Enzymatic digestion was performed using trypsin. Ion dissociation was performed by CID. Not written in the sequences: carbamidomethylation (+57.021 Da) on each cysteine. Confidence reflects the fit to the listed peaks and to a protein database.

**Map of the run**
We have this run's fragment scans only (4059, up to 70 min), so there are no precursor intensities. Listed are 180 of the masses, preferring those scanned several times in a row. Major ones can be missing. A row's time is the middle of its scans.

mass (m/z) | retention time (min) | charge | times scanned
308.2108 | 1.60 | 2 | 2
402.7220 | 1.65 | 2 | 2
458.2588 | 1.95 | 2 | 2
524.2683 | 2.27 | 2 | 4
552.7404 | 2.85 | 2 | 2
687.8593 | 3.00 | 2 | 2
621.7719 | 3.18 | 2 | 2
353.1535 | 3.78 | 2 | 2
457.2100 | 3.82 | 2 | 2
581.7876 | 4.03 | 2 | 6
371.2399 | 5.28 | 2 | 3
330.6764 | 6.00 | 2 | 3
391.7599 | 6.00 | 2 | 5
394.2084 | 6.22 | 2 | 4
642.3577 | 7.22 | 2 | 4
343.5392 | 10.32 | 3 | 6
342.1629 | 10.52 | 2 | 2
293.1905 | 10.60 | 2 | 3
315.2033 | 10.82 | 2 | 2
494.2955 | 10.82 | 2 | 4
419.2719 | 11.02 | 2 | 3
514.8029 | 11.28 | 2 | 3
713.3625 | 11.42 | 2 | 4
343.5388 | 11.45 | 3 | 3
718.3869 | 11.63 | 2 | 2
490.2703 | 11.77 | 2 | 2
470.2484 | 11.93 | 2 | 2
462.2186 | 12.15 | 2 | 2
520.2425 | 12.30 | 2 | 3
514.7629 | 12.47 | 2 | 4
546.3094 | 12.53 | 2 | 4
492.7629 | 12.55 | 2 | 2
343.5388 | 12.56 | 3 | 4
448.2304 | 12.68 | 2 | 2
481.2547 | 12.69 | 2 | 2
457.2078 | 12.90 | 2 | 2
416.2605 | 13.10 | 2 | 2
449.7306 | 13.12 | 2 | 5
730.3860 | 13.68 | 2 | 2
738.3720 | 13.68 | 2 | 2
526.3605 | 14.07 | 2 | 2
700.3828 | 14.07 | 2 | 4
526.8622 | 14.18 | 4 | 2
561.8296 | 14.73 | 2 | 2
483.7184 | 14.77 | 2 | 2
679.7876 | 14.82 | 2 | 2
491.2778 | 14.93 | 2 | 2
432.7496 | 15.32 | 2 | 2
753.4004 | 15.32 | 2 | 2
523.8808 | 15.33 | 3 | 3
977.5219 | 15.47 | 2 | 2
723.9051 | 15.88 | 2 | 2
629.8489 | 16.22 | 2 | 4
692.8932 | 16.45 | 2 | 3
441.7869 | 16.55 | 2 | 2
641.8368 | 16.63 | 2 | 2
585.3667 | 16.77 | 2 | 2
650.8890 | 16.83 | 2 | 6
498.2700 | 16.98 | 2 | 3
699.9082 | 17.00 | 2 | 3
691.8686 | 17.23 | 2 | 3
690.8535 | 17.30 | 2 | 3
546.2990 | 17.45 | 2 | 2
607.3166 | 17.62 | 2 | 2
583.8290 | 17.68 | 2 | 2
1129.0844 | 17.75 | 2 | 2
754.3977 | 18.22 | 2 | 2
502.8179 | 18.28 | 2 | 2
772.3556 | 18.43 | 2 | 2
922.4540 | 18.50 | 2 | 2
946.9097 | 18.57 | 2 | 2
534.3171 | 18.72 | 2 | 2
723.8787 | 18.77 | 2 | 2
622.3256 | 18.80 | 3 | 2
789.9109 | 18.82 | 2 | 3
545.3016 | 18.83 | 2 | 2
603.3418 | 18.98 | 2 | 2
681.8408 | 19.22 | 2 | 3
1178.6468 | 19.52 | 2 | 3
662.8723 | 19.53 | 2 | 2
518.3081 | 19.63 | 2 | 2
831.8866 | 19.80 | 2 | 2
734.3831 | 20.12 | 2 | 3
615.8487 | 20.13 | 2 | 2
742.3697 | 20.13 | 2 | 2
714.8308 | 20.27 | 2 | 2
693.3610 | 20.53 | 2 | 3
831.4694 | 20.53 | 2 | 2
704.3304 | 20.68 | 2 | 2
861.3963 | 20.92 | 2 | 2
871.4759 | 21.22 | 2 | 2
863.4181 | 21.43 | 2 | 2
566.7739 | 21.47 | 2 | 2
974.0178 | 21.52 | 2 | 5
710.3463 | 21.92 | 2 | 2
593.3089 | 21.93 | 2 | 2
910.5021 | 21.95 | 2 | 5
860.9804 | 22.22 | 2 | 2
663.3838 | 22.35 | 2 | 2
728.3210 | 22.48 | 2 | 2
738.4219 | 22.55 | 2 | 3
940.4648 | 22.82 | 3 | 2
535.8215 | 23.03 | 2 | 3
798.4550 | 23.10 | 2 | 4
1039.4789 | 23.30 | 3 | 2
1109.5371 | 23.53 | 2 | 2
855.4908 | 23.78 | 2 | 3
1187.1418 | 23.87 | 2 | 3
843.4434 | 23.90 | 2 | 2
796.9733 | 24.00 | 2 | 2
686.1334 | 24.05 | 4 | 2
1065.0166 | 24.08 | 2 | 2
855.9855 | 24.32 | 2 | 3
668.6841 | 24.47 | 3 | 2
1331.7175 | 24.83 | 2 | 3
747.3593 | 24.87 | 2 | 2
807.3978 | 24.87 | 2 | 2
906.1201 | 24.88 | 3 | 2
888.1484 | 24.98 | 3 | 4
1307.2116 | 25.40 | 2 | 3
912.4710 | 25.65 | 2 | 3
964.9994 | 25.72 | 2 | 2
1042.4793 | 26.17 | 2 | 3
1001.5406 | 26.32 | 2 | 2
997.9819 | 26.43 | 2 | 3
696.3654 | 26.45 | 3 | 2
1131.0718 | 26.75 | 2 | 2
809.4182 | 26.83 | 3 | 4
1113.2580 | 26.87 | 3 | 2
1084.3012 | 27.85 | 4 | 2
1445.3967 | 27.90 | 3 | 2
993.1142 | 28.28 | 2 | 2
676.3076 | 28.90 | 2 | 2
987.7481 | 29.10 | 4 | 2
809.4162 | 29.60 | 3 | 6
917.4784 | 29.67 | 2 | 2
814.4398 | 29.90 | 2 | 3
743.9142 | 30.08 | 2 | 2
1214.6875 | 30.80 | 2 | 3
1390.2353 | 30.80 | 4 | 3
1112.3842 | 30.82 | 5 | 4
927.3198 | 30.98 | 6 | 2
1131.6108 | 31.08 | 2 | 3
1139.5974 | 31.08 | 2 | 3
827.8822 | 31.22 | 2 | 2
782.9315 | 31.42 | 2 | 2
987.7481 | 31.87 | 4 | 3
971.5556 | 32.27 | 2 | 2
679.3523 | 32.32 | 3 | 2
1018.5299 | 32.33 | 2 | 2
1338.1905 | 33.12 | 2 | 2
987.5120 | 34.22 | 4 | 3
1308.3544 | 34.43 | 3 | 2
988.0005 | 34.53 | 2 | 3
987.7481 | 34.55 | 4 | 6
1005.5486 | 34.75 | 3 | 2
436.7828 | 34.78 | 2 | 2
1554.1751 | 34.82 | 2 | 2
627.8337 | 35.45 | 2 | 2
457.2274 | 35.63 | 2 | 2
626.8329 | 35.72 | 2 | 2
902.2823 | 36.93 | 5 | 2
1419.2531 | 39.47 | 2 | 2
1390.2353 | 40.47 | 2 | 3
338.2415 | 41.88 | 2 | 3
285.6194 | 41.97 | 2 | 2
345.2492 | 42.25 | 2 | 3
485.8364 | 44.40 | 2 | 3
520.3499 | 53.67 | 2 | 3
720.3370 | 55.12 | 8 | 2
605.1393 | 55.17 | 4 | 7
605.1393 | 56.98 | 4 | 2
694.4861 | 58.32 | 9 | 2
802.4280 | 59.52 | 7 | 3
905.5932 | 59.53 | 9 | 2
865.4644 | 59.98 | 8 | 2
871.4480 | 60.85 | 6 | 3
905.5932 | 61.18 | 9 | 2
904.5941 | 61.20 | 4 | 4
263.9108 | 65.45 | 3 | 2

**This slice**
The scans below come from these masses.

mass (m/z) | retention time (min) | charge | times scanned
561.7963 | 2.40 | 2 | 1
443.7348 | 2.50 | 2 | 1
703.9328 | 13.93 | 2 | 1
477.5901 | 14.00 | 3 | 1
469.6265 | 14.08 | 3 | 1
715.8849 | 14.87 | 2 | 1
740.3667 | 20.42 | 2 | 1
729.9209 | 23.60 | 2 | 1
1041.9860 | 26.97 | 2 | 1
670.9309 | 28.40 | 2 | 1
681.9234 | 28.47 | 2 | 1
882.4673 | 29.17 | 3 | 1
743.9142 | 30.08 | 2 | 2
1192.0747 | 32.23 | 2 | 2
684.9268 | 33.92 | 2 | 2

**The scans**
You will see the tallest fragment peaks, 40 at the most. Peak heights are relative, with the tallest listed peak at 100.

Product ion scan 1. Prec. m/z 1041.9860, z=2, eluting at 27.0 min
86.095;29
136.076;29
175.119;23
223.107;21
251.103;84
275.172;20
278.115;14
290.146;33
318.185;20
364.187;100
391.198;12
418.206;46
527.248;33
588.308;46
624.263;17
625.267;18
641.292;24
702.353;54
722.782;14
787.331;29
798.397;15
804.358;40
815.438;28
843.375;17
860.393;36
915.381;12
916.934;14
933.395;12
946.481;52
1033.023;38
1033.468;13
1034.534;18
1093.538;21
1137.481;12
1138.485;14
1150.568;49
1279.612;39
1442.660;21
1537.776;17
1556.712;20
Assigned peaks:
175.119,y1 +R
290.146,y2 +D
418.206,y3 +Q
588.308,y5 +GL
702.353,y6 +N
815.438,y7 +L
946.481,y8 +M
1093.538,y9 +F
1150.568,y10 +G
1279.612,y11 +E
1442.660,y12 +Y
1556.712,y13 +N
860.393,y14²⁺ +Y
916.934,y15²⁺ +L
251.103,b2 +SY
364.187,b3 +L
527.248,b4 +Y
641.292,b5 +N
804.358,b6 +Y
933.395,b7 +E
1137.481,b9 +GF
624.263,b5-NH3
787.331,b6-NH3
915.381,b7-H2O
223.107,a2
1033.468,precursor-NH3²⁺
278.115,internal YN
391.198,internal LYN
86.095,imm L/I
136.076,imm Y
1138.485,b9 iso1
Candidate: SYLYNYEGFMLNGLQDR
P(correct): 75%
Other candidates: something unlisted (25%)

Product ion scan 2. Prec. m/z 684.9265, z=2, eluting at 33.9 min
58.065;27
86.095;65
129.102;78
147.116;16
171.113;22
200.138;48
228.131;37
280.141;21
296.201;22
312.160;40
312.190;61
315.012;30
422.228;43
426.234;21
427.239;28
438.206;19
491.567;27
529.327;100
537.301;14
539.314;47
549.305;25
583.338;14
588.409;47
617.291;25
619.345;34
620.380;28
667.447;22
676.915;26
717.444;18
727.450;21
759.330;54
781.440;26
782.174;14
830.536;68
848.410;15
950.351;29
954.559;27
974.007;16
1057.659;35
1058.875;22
Assigned peaks:
588.409,y5
717.444,y6 +E
830.536,y7 +L
1057.659,y9 +NI
529.327,y9²⁺
312.190,b3 +[+27.9949]-GIL
426.234,b4 +N
539.314,b5 +I
781.440,b7 +LE
129.102,y1-H2O
171.113,a2
86.095,imm L/I
Candidate: [+27.9949]-GILNILELSLKK
P(correct): 35%
Other candidates: something unlisted (65%)

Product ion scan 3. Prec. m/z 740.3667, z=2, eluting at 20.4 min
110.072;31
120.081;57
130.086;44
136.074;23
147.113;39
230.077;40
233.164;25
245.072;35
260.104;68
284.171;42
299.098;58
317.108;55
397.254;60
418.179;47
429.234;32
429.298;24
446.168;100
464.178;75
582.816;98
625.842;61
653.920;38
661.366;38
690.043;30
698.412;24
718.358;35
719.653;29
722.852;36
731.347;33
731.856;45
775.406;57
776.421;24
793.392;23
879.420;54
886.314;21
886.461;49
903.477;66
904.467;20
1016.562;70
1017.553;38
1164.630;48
Assigned peaks:
147.113,y1 +K
879.420,y8
260.104,b2 +VC
130.086,y1-NH3
731.347,precursor-H2O²⁺
731.856,precursor-NH3²⁺
136.074,imm Y
Candidate: VCLDLSPGDYNVK
P(correct): 70%
Other candidates: something unlisted (30%)

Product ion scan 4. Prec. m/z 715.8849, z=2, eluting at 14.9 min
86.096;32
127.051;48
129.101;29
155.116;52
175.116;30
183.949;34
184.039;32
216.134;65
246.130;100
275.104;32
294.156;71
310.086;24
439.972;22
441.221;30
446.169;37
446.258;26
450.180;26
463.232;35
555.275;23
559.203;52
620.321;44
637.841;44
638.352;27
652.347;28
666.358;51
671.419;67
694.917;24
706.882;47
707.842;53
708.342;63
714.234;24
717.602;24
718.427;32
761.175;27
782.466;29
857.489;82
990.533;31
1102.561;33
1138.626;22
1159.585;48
Assigned peaks:
446.258,y4
990.533,y9
637.841,y11²⁺ +HF
666.358,y12²⁺ +G
294.156,b3 +VGH
441.221,b4 +F
129.101,a2
706.882,precursor-H2O²⁺
86.096,imm L/I
Candidate: VGHFDTLSKGELK
P(correct): 90%

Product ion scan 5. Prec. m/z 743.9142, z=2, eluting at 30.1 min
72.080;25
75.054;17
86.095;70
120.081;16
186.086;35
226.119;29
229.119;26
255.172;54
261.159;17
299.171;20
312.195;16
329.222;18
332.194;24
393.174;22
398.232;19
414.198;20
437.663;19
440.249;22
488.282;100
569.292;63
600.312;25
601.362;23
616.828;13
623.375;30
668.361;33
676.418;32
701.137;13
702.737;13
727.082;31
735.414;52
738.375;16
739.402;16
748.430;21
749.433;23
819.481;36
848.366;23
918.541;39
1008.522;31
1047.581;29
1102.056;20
Assigned peaks:
261.159,y2 +NK
488.282,y4 +NI
601.362,y5 +I
748.430,y6 +F
819.481,y7 +A
918.541,y8 +V
1047.581,y9 +E
616.828,y11²⁺ +GQ
255.172,b2 +[+27.9949]-IL
312.195,b3 +G
440.249,b4 +Q
569.292,b5 +E
668.361,b6 +V
739.402,b7 +A
735.414,precursor-NH3²⁺
186.086,internal GQ
229.119,internal EV
299.171,internal LGQ
332.194,internal AFI
414.198,internal GQEV
72.080,imm V
86.095,imm L/I
120.081,imm F
Candidate: [+27.9949]-ILGQEVAFININK
P(correct): 90%

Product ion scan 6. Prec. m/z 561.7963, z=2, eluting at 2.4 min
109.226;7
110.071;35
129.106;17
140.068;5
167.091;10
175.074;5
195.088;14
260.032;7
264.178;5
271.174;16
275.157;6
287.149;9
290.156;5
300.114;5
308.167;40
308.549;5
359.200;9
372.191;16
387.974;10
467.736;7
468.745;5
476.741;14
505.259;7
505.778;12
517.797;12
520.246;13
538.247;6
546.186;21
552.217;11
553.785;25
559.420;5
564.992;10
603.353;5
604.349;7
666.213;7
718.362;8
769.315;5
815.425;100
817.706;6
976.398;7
Assigned peaks:
603.353,y5
718.362,y6 +D
815.425,y7 +P
476.741,y8²⁺ +H
505.259,y9²⁺ +G
308.167,b3 +LGH
520.246,b5 +PD
372.191,y3-NH3
467.736,y8-H2O²⁺
290.156,b3-H2O
167.091,internal GH-CO
195.088,internal GH
110.071,imm H
Candidate: LGHPDTLNQK
P(correct): 90%

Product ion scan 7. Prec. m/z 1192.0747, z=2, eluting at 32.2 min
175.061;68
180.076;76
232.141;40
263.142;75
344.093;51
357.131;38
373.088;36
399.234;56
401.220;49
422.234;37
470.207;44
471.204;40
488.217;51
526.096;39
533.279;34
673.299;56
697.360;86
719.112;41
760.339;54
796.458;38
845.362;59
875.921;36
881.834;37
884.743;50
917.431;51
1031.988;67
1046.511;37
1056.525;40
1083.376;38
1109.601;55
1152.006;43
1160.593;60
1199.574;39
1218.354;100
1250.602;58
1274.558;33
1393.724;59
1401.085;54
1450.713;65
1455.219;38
Assigned peaks:
422.234,y3 +QFK
697.360,y5 +FQ
1109.601,y9
1393.724,y11 +HF
488.217,b4
1274.558,b11
673.299,b12²⁺ +A
917.431,b16²⁺
533.279,y4-NH3
470.207,b4-H2O
Candidate: [+42.0106]-MNSLSEANTHFALDLFQQFK
P(correct): 90%

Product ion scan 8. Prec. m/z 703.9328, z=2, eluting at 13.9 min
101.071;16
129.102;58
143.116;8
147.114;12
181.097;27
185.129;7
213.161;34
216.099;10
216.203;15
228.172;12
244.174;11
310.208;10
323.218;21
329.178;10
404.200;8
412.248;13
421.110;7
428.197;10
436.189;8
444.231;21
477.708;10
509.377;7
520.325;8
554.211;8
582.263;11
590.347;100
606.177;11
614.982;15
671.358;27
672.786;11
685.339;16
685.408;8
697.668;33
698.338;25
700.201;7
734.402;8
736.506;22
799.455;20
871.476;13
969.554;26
Assigned peaks:
147.114,y1 +K
404.200,y3 +CP
671.358,y6 +PGL
799.455,y7 +K
969.554,y9 +VA
590.347,y11²⁺ +PI
228.172,b2 +KV
736.506,b7
129.102,y1-H2O
428.197,internal PGLC
Candidate: KVPIVAKPGLCPK
P(correct): 99%

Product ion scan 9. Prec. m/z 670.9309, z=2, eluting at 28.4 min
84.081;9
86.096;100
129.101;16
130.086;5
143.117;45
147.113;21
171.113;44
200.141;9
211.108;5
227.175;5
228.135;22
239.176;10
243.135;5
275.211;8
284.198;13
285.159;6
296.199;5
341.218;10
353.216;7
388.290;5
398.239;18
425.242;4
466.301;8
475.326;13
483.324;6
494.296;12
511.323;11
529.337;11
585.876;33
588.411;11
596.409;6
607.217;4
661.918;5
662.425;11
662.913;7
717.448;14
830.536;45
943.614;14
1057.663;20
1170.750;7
Assigned peaks:
147.113,y1 +K
275.211,y2 +K
388.290,y3 +L
475.326,y4 +S
588.411,y5 +L
717.448,y6 +E
830.536,y7 +L
943.614,y8 +I
1057.663,y9 +N
529.337,y9²⁺
1170.750,y10 +L
585.876,y10²⁺
171.113,b2 +GI
284.198,b3 +L
398.239,b4 +N
511.323,b5 +I
129.101,y1-H2O
130.086,y1-NH3
494.296,b5-NH3
143.117,a2
661.918,precursor-H2O²⁺
662.425,precursor-NH3²⁺
200.141,internal LN-CO
227.175,internal IL
228.135,internal LN
243.135,internal LE
341.218,internal ILN
84.081,imm K-NH3
86.096,imm L/I
Candidate: GILNILELSLKK
P(correct): 99%

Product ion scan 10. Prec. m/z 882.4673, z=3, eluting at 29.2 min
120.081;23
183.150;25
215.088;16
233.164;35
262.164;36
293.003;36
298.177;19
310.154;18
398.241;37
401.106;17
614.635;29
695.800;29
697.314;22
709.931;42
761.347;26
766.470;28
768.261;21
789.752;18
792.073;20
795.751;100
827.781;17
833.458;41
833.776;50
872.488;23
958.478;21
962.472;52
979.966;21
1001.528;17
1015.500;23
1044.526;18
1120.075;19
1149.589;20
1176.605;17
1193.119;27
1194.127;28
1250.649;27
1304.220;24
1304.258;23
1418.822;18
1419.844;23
Assigned peaks:
1418.822,y13
709.931,y13²⁺
766.470,y14²⁺ +I
1044.526,y20²⁺
1193.119,y23²⁺ +PIS
795.751,y23³⁺
1015.500,b19²⁺
1149.589,b22-NH3²⁺
233.164,a2
298.177,internal PIS
120.081,imm F
Candidate: FLPISSSSAADIPVHIQIDAITALK and a calcium ion in place of two protons (+37.947 Da), position not fixed by the fragments
P(correct): 40%
Other candidates: something unlisted (60%)

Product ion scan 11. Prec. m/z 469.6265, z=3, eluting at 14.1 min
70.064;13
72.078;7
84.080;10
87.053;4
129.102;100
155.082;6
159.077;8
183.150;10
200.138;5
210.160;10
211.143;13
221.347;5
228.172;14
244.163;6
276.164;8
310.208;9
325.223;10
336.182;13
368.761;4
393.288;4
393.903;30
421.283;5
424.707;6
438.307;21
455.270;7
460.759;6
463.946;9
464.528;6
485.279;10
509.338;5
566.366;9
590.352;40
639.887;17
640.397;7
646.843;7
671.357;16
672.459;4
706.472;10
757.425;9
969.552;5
The same neutral mass as scan 8, at another charge and at about the same time. Shared peaks include scan 8's b2, y6, y9 and y11²⁺.
Assigned peaks:
244.163,y2 +PK
671.357,y6
336.182,y6²⁺
969.552,y9 +VAK
485.279,y9²⁺
590.352,y11²⁺ +PI
393.903,y11³⁺
639.887,y12²⁺ +V
228.172,b2 +KV
325.223,b3 +P
438.307,b4 +I
368.761,b7²⁺ +VAK
129.102,y1-H2O
210.160,b2-H2O
211.143,b2-NH3
421.283,b4-NH3
463.946,precursor-NH3³⁺
155.082,internal PG
200.138,internal AK
70.064,imm P
72.078,imm V
84.080,imm K-NH3
Candidate: KVPIVAKPGLCPK
P(correct): 99%

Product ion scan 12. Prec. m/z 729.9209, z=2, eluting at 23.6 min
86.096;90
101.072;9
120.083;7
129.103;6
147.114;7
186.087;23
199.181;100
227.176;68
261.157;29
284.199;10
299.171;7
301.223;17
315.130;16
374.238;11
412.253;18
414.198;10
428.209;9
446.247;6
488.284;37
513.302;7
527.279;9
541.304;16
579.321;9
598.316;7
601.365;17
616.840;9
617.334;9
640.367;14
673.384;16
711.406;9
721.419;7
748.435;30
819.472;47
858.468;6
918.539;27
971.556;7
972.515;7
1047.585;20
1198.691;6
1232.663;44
Relative to scan 5, the neutral mass is about 27.99 Da lighter. Recurring here: that scan's y2, y4, y5, y6, y7, y8, y9 and y11²⁺. Shifted by that mass: scan 5's b4 to 412.253, b5 to 541.304, b6 to 640.367, b7 to 711.406.
Assigned peaks:
147.114,y1 +K
261.157,y2 +N
374.238,y3 +I
488.284,y4 +N
601.365,y5 +I
748.435,y6 +F
819.472,y7 +A
918.539,y8 +V
1047.585,y9 +E
1232.663,y11 +GQ
616.840,y11²⁺
673.384,y12²⁺ +L
227.176,b2 +IL
284.199,b3 +G
412.253,b4 +Q
541.304,b5 +E
640.367,b6 +V
711.406,b7 +A
858.468,b8 +F
971.556,b9 +I
1198.691,b11 +NI
129.103,y1-H2O
579.321,y10-H2O²⁺
199.181,a2
513.302,a5
721.419,precursor-NH3²⁺
186.087,internal GQ
299.171,internal LGQ
315.130,internal GQE
414.198,internal GQEV
86.096,imm L/I
101.072,imm Q
120.083,imm F
Candidate: ILGQEVAFININK
P(correct): 99%

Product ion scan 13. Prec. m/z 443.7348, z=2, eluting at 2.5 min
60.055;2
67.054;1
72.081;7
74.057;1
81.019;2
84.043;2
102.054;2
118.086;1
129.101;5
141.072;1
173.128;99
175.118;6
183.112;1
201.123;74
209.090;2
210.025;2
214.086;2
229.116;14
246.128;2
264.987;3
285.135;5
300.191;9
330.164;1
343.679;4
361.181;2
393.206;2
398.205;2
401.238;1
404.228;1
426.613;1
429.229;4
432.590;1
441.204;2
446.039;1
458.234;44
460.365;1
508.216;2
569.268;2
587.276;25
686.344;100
Assigned peaks:
175.118,y1 +R
361.181,y3 +AD
458.234,y4 +P
587.276,y5 +E
686.344,y6 +V
343.679,y6²⁺
393.206,y7²⁺ +V
201.123,b2 +TV
300.191,b3 +V
429.229,b4 +E
441.204,y4-NH3
569.268,y5-H2O
285.135,y5-H2O²⁺
183.112,b2-H2O
173.128,a2
401.238,a4
229.116,internal VE
72.081,imm V
84.043,imm E-H2O
102.054,imm E
Candidate: TVVEPADR
P(correct): 99%

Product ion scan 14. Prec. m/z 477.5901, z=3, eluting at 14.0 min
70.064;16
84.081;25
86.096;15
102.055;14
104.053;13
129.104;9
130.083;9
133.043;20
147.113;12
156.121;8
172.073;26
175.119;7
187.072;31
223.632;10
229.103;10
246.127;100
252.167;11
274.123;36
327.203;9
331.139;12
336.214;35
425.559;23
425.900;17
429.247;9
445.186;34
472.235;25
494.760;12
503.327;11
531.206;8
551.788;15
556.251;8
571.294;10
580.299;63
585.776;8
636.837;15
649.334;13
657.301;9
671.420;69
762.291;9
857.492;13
Assigned peaks:
147.113,y1 +K
223.632,y4²⁺ +GEL
425.559,y11³⁺
556.251,b5
657.301,b6 +T
857.492,y8-H2O
129.104,a2
84.081,imm K-NH3
86.096,imm L/I
102.055,imm E
Candidate: VGHFDTLSKGELK
P(correct): 90%
Likely also present: CIGNMGEPASLKR, charge 3, m/z 478.24; its peaks: y1 175.119, b2 274.123, b4 445.186, y4 503.327, y6 671.420, b7 762.291

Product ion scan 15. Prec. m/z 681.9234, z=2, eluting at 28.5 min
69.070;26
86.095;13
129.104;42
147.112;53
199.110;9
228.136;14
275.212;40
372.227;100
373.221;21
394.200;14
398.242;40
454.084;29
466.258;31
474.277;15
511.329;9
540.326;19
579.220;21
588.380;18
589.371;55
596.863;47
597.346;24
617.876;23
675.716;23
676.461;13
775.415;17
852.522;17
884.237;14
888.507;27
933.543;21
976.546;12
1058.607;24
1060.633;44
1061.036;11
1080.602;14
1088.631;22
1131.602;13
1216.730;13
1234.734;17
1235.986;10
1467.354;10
Relative to scan 9, the neutral mass is about 21.99 Da heavier. Recurring here: that scan's b4, b5, y1 and y2. Shifted by that mass, divided by the ion's charge: that scan's y7 to 852.522, y9²⁺ to 540.326, y10²⁺ to 596.863.
Assigned peaks:
147.112,y1 +K
275.212,y2 +K
852.522,y7
540.326,y9²⁺ +NI
596.863,y10²⁺ +L
398.242,b4
511.329,b5 +I
888.507,b8 +LE[+21.9819]L
1088.631,b10 +SL
1216.730,b11 +K
129.104,y1-H2O
1060.633,a10
86.095,imm L/I
Candidate: GILNILELSLKK plus a sodium ion in place of a proton (+21.982 Da), site not determined
P(correct): 90%

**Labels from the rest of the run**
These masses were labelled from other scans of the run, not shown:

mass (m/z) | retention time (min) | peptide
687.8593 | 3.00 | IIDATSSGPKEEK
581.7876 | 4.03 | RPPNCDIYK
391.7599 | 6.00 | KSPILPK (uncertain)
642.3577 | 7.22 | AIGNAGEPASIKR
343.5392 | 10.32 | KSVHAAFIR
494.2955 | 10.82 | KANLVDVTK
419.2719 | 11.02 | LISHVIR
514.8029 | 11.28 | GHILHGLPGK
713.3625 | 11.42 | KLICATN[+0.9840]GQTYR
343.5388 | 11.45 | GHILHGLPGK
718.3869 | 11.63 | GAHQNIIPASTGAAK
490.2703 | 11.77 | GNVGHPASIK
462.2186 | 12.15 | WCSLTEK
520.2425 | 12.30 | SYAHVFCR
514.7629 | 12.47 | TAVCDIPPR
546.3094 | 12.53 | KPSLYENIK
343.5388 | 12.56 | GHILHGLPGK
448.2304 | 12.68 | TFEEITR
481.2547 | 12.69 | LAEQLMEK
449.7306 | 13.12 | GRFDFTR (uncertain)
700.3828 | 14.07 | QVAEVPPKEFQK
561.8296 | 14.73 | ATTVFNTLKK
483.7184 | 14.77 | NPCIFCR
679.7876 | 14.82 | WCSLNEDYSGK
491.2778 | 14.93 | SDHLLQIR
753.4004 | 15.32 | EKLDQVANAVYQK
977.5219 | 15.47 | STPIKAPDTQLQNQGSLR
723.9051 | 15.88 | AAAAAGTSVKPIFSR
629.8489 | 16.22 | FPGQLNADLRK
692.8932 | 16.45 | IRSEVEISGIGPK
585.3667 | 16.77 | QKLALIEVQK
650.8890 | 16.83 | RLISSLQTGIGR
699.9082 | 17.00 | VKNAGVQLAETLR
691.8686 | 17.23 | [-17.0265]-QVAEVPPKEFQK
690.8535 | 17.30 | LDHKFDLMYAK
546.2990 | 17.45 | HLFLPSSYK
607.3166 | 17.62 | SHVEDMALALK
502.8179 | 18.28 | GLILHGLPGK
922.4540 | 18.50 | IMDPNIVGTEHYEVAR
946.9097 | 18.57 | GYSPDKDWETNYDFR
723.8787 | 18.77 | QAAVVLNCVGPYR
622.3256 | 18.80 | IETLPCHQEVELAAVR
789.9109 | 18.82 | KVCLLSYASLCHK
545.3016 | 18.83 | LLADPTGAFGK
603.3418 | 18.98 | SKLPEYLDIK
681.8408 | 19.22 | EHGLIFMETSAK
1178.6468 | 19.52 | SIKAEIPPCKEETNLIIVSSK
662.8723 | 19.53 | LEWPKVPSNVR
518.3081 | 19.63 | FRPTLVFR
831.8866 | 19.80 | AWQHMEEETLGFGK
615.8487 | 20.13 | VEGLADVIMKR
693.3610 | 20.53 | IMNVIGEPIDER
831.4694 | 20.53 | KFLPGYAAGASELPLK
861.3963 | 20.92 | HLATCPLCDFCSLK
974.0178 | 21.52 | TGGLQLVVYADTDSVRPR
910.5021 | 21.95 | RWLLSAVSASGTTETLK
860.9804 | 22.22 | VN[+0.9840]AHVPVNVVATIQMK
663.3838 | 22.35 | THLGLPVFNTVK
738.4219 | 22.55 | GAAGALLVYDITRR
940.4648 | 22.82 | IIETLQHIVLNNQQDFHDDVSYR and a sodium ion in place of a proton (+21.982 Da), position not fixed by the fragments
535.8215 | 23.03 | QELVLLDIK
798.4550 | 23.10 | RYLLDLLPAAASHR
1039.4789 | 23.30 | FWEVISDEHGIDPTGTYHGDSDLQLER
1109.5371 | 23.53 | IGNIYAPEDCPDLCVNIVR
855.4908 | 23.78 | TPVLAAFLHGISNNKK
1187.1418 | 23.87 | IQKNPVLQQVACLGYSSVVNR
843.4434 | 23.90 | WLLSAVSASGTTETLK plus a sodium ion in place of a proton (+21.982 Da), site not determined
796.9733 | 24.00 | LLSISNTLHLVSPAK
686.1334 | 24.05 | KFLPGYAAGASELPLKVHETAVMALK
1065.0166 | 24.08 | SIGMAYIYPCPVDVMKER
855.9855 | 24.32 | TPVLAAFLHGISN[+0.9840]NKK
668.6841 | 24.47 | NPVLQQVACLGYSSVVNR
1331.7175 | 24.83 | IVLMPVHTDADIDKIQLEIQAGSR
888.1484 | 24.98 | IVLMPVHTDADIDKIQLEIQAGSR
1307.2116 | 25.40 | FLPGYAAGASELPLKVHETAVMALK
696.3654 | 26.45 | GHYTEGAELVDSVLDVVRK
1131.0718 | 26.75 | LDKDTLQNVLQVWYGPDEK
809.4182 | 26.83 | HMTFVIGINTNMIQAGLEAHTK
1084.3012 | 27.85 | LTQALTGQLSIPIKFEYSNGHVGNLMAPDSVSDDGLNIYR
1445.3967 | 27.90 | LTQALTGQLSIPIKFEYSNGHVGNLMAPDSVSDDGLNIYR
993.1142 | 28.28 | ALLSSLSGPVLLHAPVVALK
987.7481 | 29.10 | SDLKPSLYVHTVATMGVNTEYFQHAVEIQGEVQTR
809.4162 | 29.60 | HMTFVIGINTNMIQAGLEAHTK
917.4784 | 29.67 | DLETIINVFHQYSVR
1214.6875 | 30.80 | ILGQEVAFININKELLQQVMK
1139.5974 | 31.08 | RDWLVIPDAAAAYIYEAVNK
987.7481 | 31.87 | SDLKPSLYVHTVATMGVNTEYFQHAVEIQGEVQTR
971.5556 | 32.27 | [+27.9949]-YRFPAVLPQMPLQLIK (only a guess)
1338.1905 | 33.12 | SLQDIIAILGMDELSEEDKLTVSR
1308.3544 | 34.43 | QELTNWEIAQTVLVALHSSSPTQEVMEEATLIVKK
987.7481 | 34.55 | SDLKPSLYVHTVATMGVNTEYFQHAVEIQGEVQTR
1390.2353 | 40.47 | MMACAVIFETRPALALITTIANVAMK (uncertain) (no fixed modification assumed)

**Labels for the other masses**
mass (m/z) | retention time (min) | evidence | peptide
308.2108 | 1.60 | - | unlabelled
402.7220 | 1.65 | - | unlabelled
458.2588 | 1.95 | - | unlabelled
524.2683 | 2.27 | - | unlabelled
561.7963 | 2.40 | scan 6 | LGHPDTLNQK
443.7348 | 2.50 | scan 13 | TVVEPADR
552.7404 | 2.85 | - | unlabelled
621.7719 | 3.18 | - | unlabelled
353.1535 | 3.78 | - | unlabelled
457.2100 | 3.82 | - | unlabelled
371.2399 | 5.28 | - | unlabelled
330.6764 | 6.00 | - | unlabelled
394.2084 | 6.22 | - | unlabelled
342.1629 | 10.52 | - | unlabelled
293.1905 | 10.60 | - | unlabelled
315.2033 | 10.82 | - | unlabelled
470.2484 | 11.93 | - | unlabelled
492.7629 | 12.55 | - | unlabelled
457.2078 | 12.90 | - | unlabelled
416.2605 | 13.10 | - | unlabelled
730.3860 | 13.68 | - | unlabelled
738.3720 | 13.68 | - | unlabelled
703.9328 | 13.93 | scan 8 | KVPIVAKPGLCPK
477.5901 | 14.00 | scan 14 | VGHFDTLSKGELK
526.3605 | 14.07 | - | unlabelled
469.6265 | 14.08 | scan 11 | KVPIVAKPGLCPK
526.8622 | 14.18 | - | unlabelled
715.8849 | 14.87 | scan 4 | VGHFDTLSKGELK
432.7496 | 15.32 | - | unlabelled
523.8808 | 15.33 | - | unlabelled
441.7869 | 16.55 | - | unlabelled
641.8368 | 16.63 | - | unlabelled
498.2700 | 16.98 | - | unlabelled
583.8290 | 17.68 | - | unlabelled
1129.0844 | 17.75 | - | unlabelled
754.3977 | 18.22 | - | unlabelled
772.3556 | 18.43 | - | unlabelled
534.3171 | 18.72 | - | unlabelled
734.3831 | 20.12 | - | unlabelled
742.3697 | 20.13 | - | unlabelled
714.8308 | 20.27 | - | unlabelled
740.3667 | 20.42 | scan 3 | VCLDLSPGDYNVK (uncertain)
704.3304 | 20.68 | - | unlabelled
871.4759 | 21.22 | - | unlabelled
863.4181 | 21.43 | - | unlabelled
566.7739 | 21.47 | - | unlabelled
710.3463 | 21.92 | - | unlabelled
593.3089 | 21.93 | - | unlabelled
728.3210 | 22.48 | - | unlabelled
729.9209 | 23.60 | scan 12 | ILGQEVAFININK
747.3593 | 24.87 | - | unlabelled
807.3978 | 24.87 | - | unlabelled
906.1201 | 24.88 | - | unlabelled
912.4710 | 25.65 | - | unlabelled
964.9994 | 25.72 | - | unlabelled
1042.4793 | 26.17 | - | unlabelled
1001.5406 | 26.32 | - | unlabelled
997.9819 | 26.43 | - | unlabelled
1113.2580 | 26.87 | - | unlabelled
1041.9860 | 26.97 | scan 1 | SYLYNYEGFMLNGLQDR (uncertain)
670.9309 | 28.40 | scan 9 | GILNILELSLKK
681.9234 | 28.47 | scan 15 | GILNILELSLKK with a sodium ion in place of a proton (+21.982 Da) (unlocalised)
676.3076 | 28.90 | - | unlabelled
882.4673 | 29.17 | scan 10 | FLPISSSSAADIPVHIQIDAITALK and a calcium ion in place of two protons (+37.947 Da), position not fixed by the fragments (only a guess)
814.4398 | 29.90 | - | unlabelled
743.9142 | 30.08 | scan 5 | [+27.9949]-ILGQEVAFININK
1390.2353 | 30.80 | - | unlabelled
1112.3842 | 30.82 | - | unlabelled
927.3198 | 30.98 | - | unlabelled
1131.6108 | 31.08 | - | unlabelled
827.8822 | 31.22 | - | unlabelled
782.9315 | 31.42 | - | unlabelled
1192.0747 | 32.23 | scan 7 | [+42.0106]-MNSLSEANTHFALDLFQQFK
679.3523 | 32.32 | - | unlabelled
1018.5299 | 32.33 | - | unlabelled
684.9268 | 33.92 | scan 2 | [+27.9949]-GILNILELSLKK (only a guess)
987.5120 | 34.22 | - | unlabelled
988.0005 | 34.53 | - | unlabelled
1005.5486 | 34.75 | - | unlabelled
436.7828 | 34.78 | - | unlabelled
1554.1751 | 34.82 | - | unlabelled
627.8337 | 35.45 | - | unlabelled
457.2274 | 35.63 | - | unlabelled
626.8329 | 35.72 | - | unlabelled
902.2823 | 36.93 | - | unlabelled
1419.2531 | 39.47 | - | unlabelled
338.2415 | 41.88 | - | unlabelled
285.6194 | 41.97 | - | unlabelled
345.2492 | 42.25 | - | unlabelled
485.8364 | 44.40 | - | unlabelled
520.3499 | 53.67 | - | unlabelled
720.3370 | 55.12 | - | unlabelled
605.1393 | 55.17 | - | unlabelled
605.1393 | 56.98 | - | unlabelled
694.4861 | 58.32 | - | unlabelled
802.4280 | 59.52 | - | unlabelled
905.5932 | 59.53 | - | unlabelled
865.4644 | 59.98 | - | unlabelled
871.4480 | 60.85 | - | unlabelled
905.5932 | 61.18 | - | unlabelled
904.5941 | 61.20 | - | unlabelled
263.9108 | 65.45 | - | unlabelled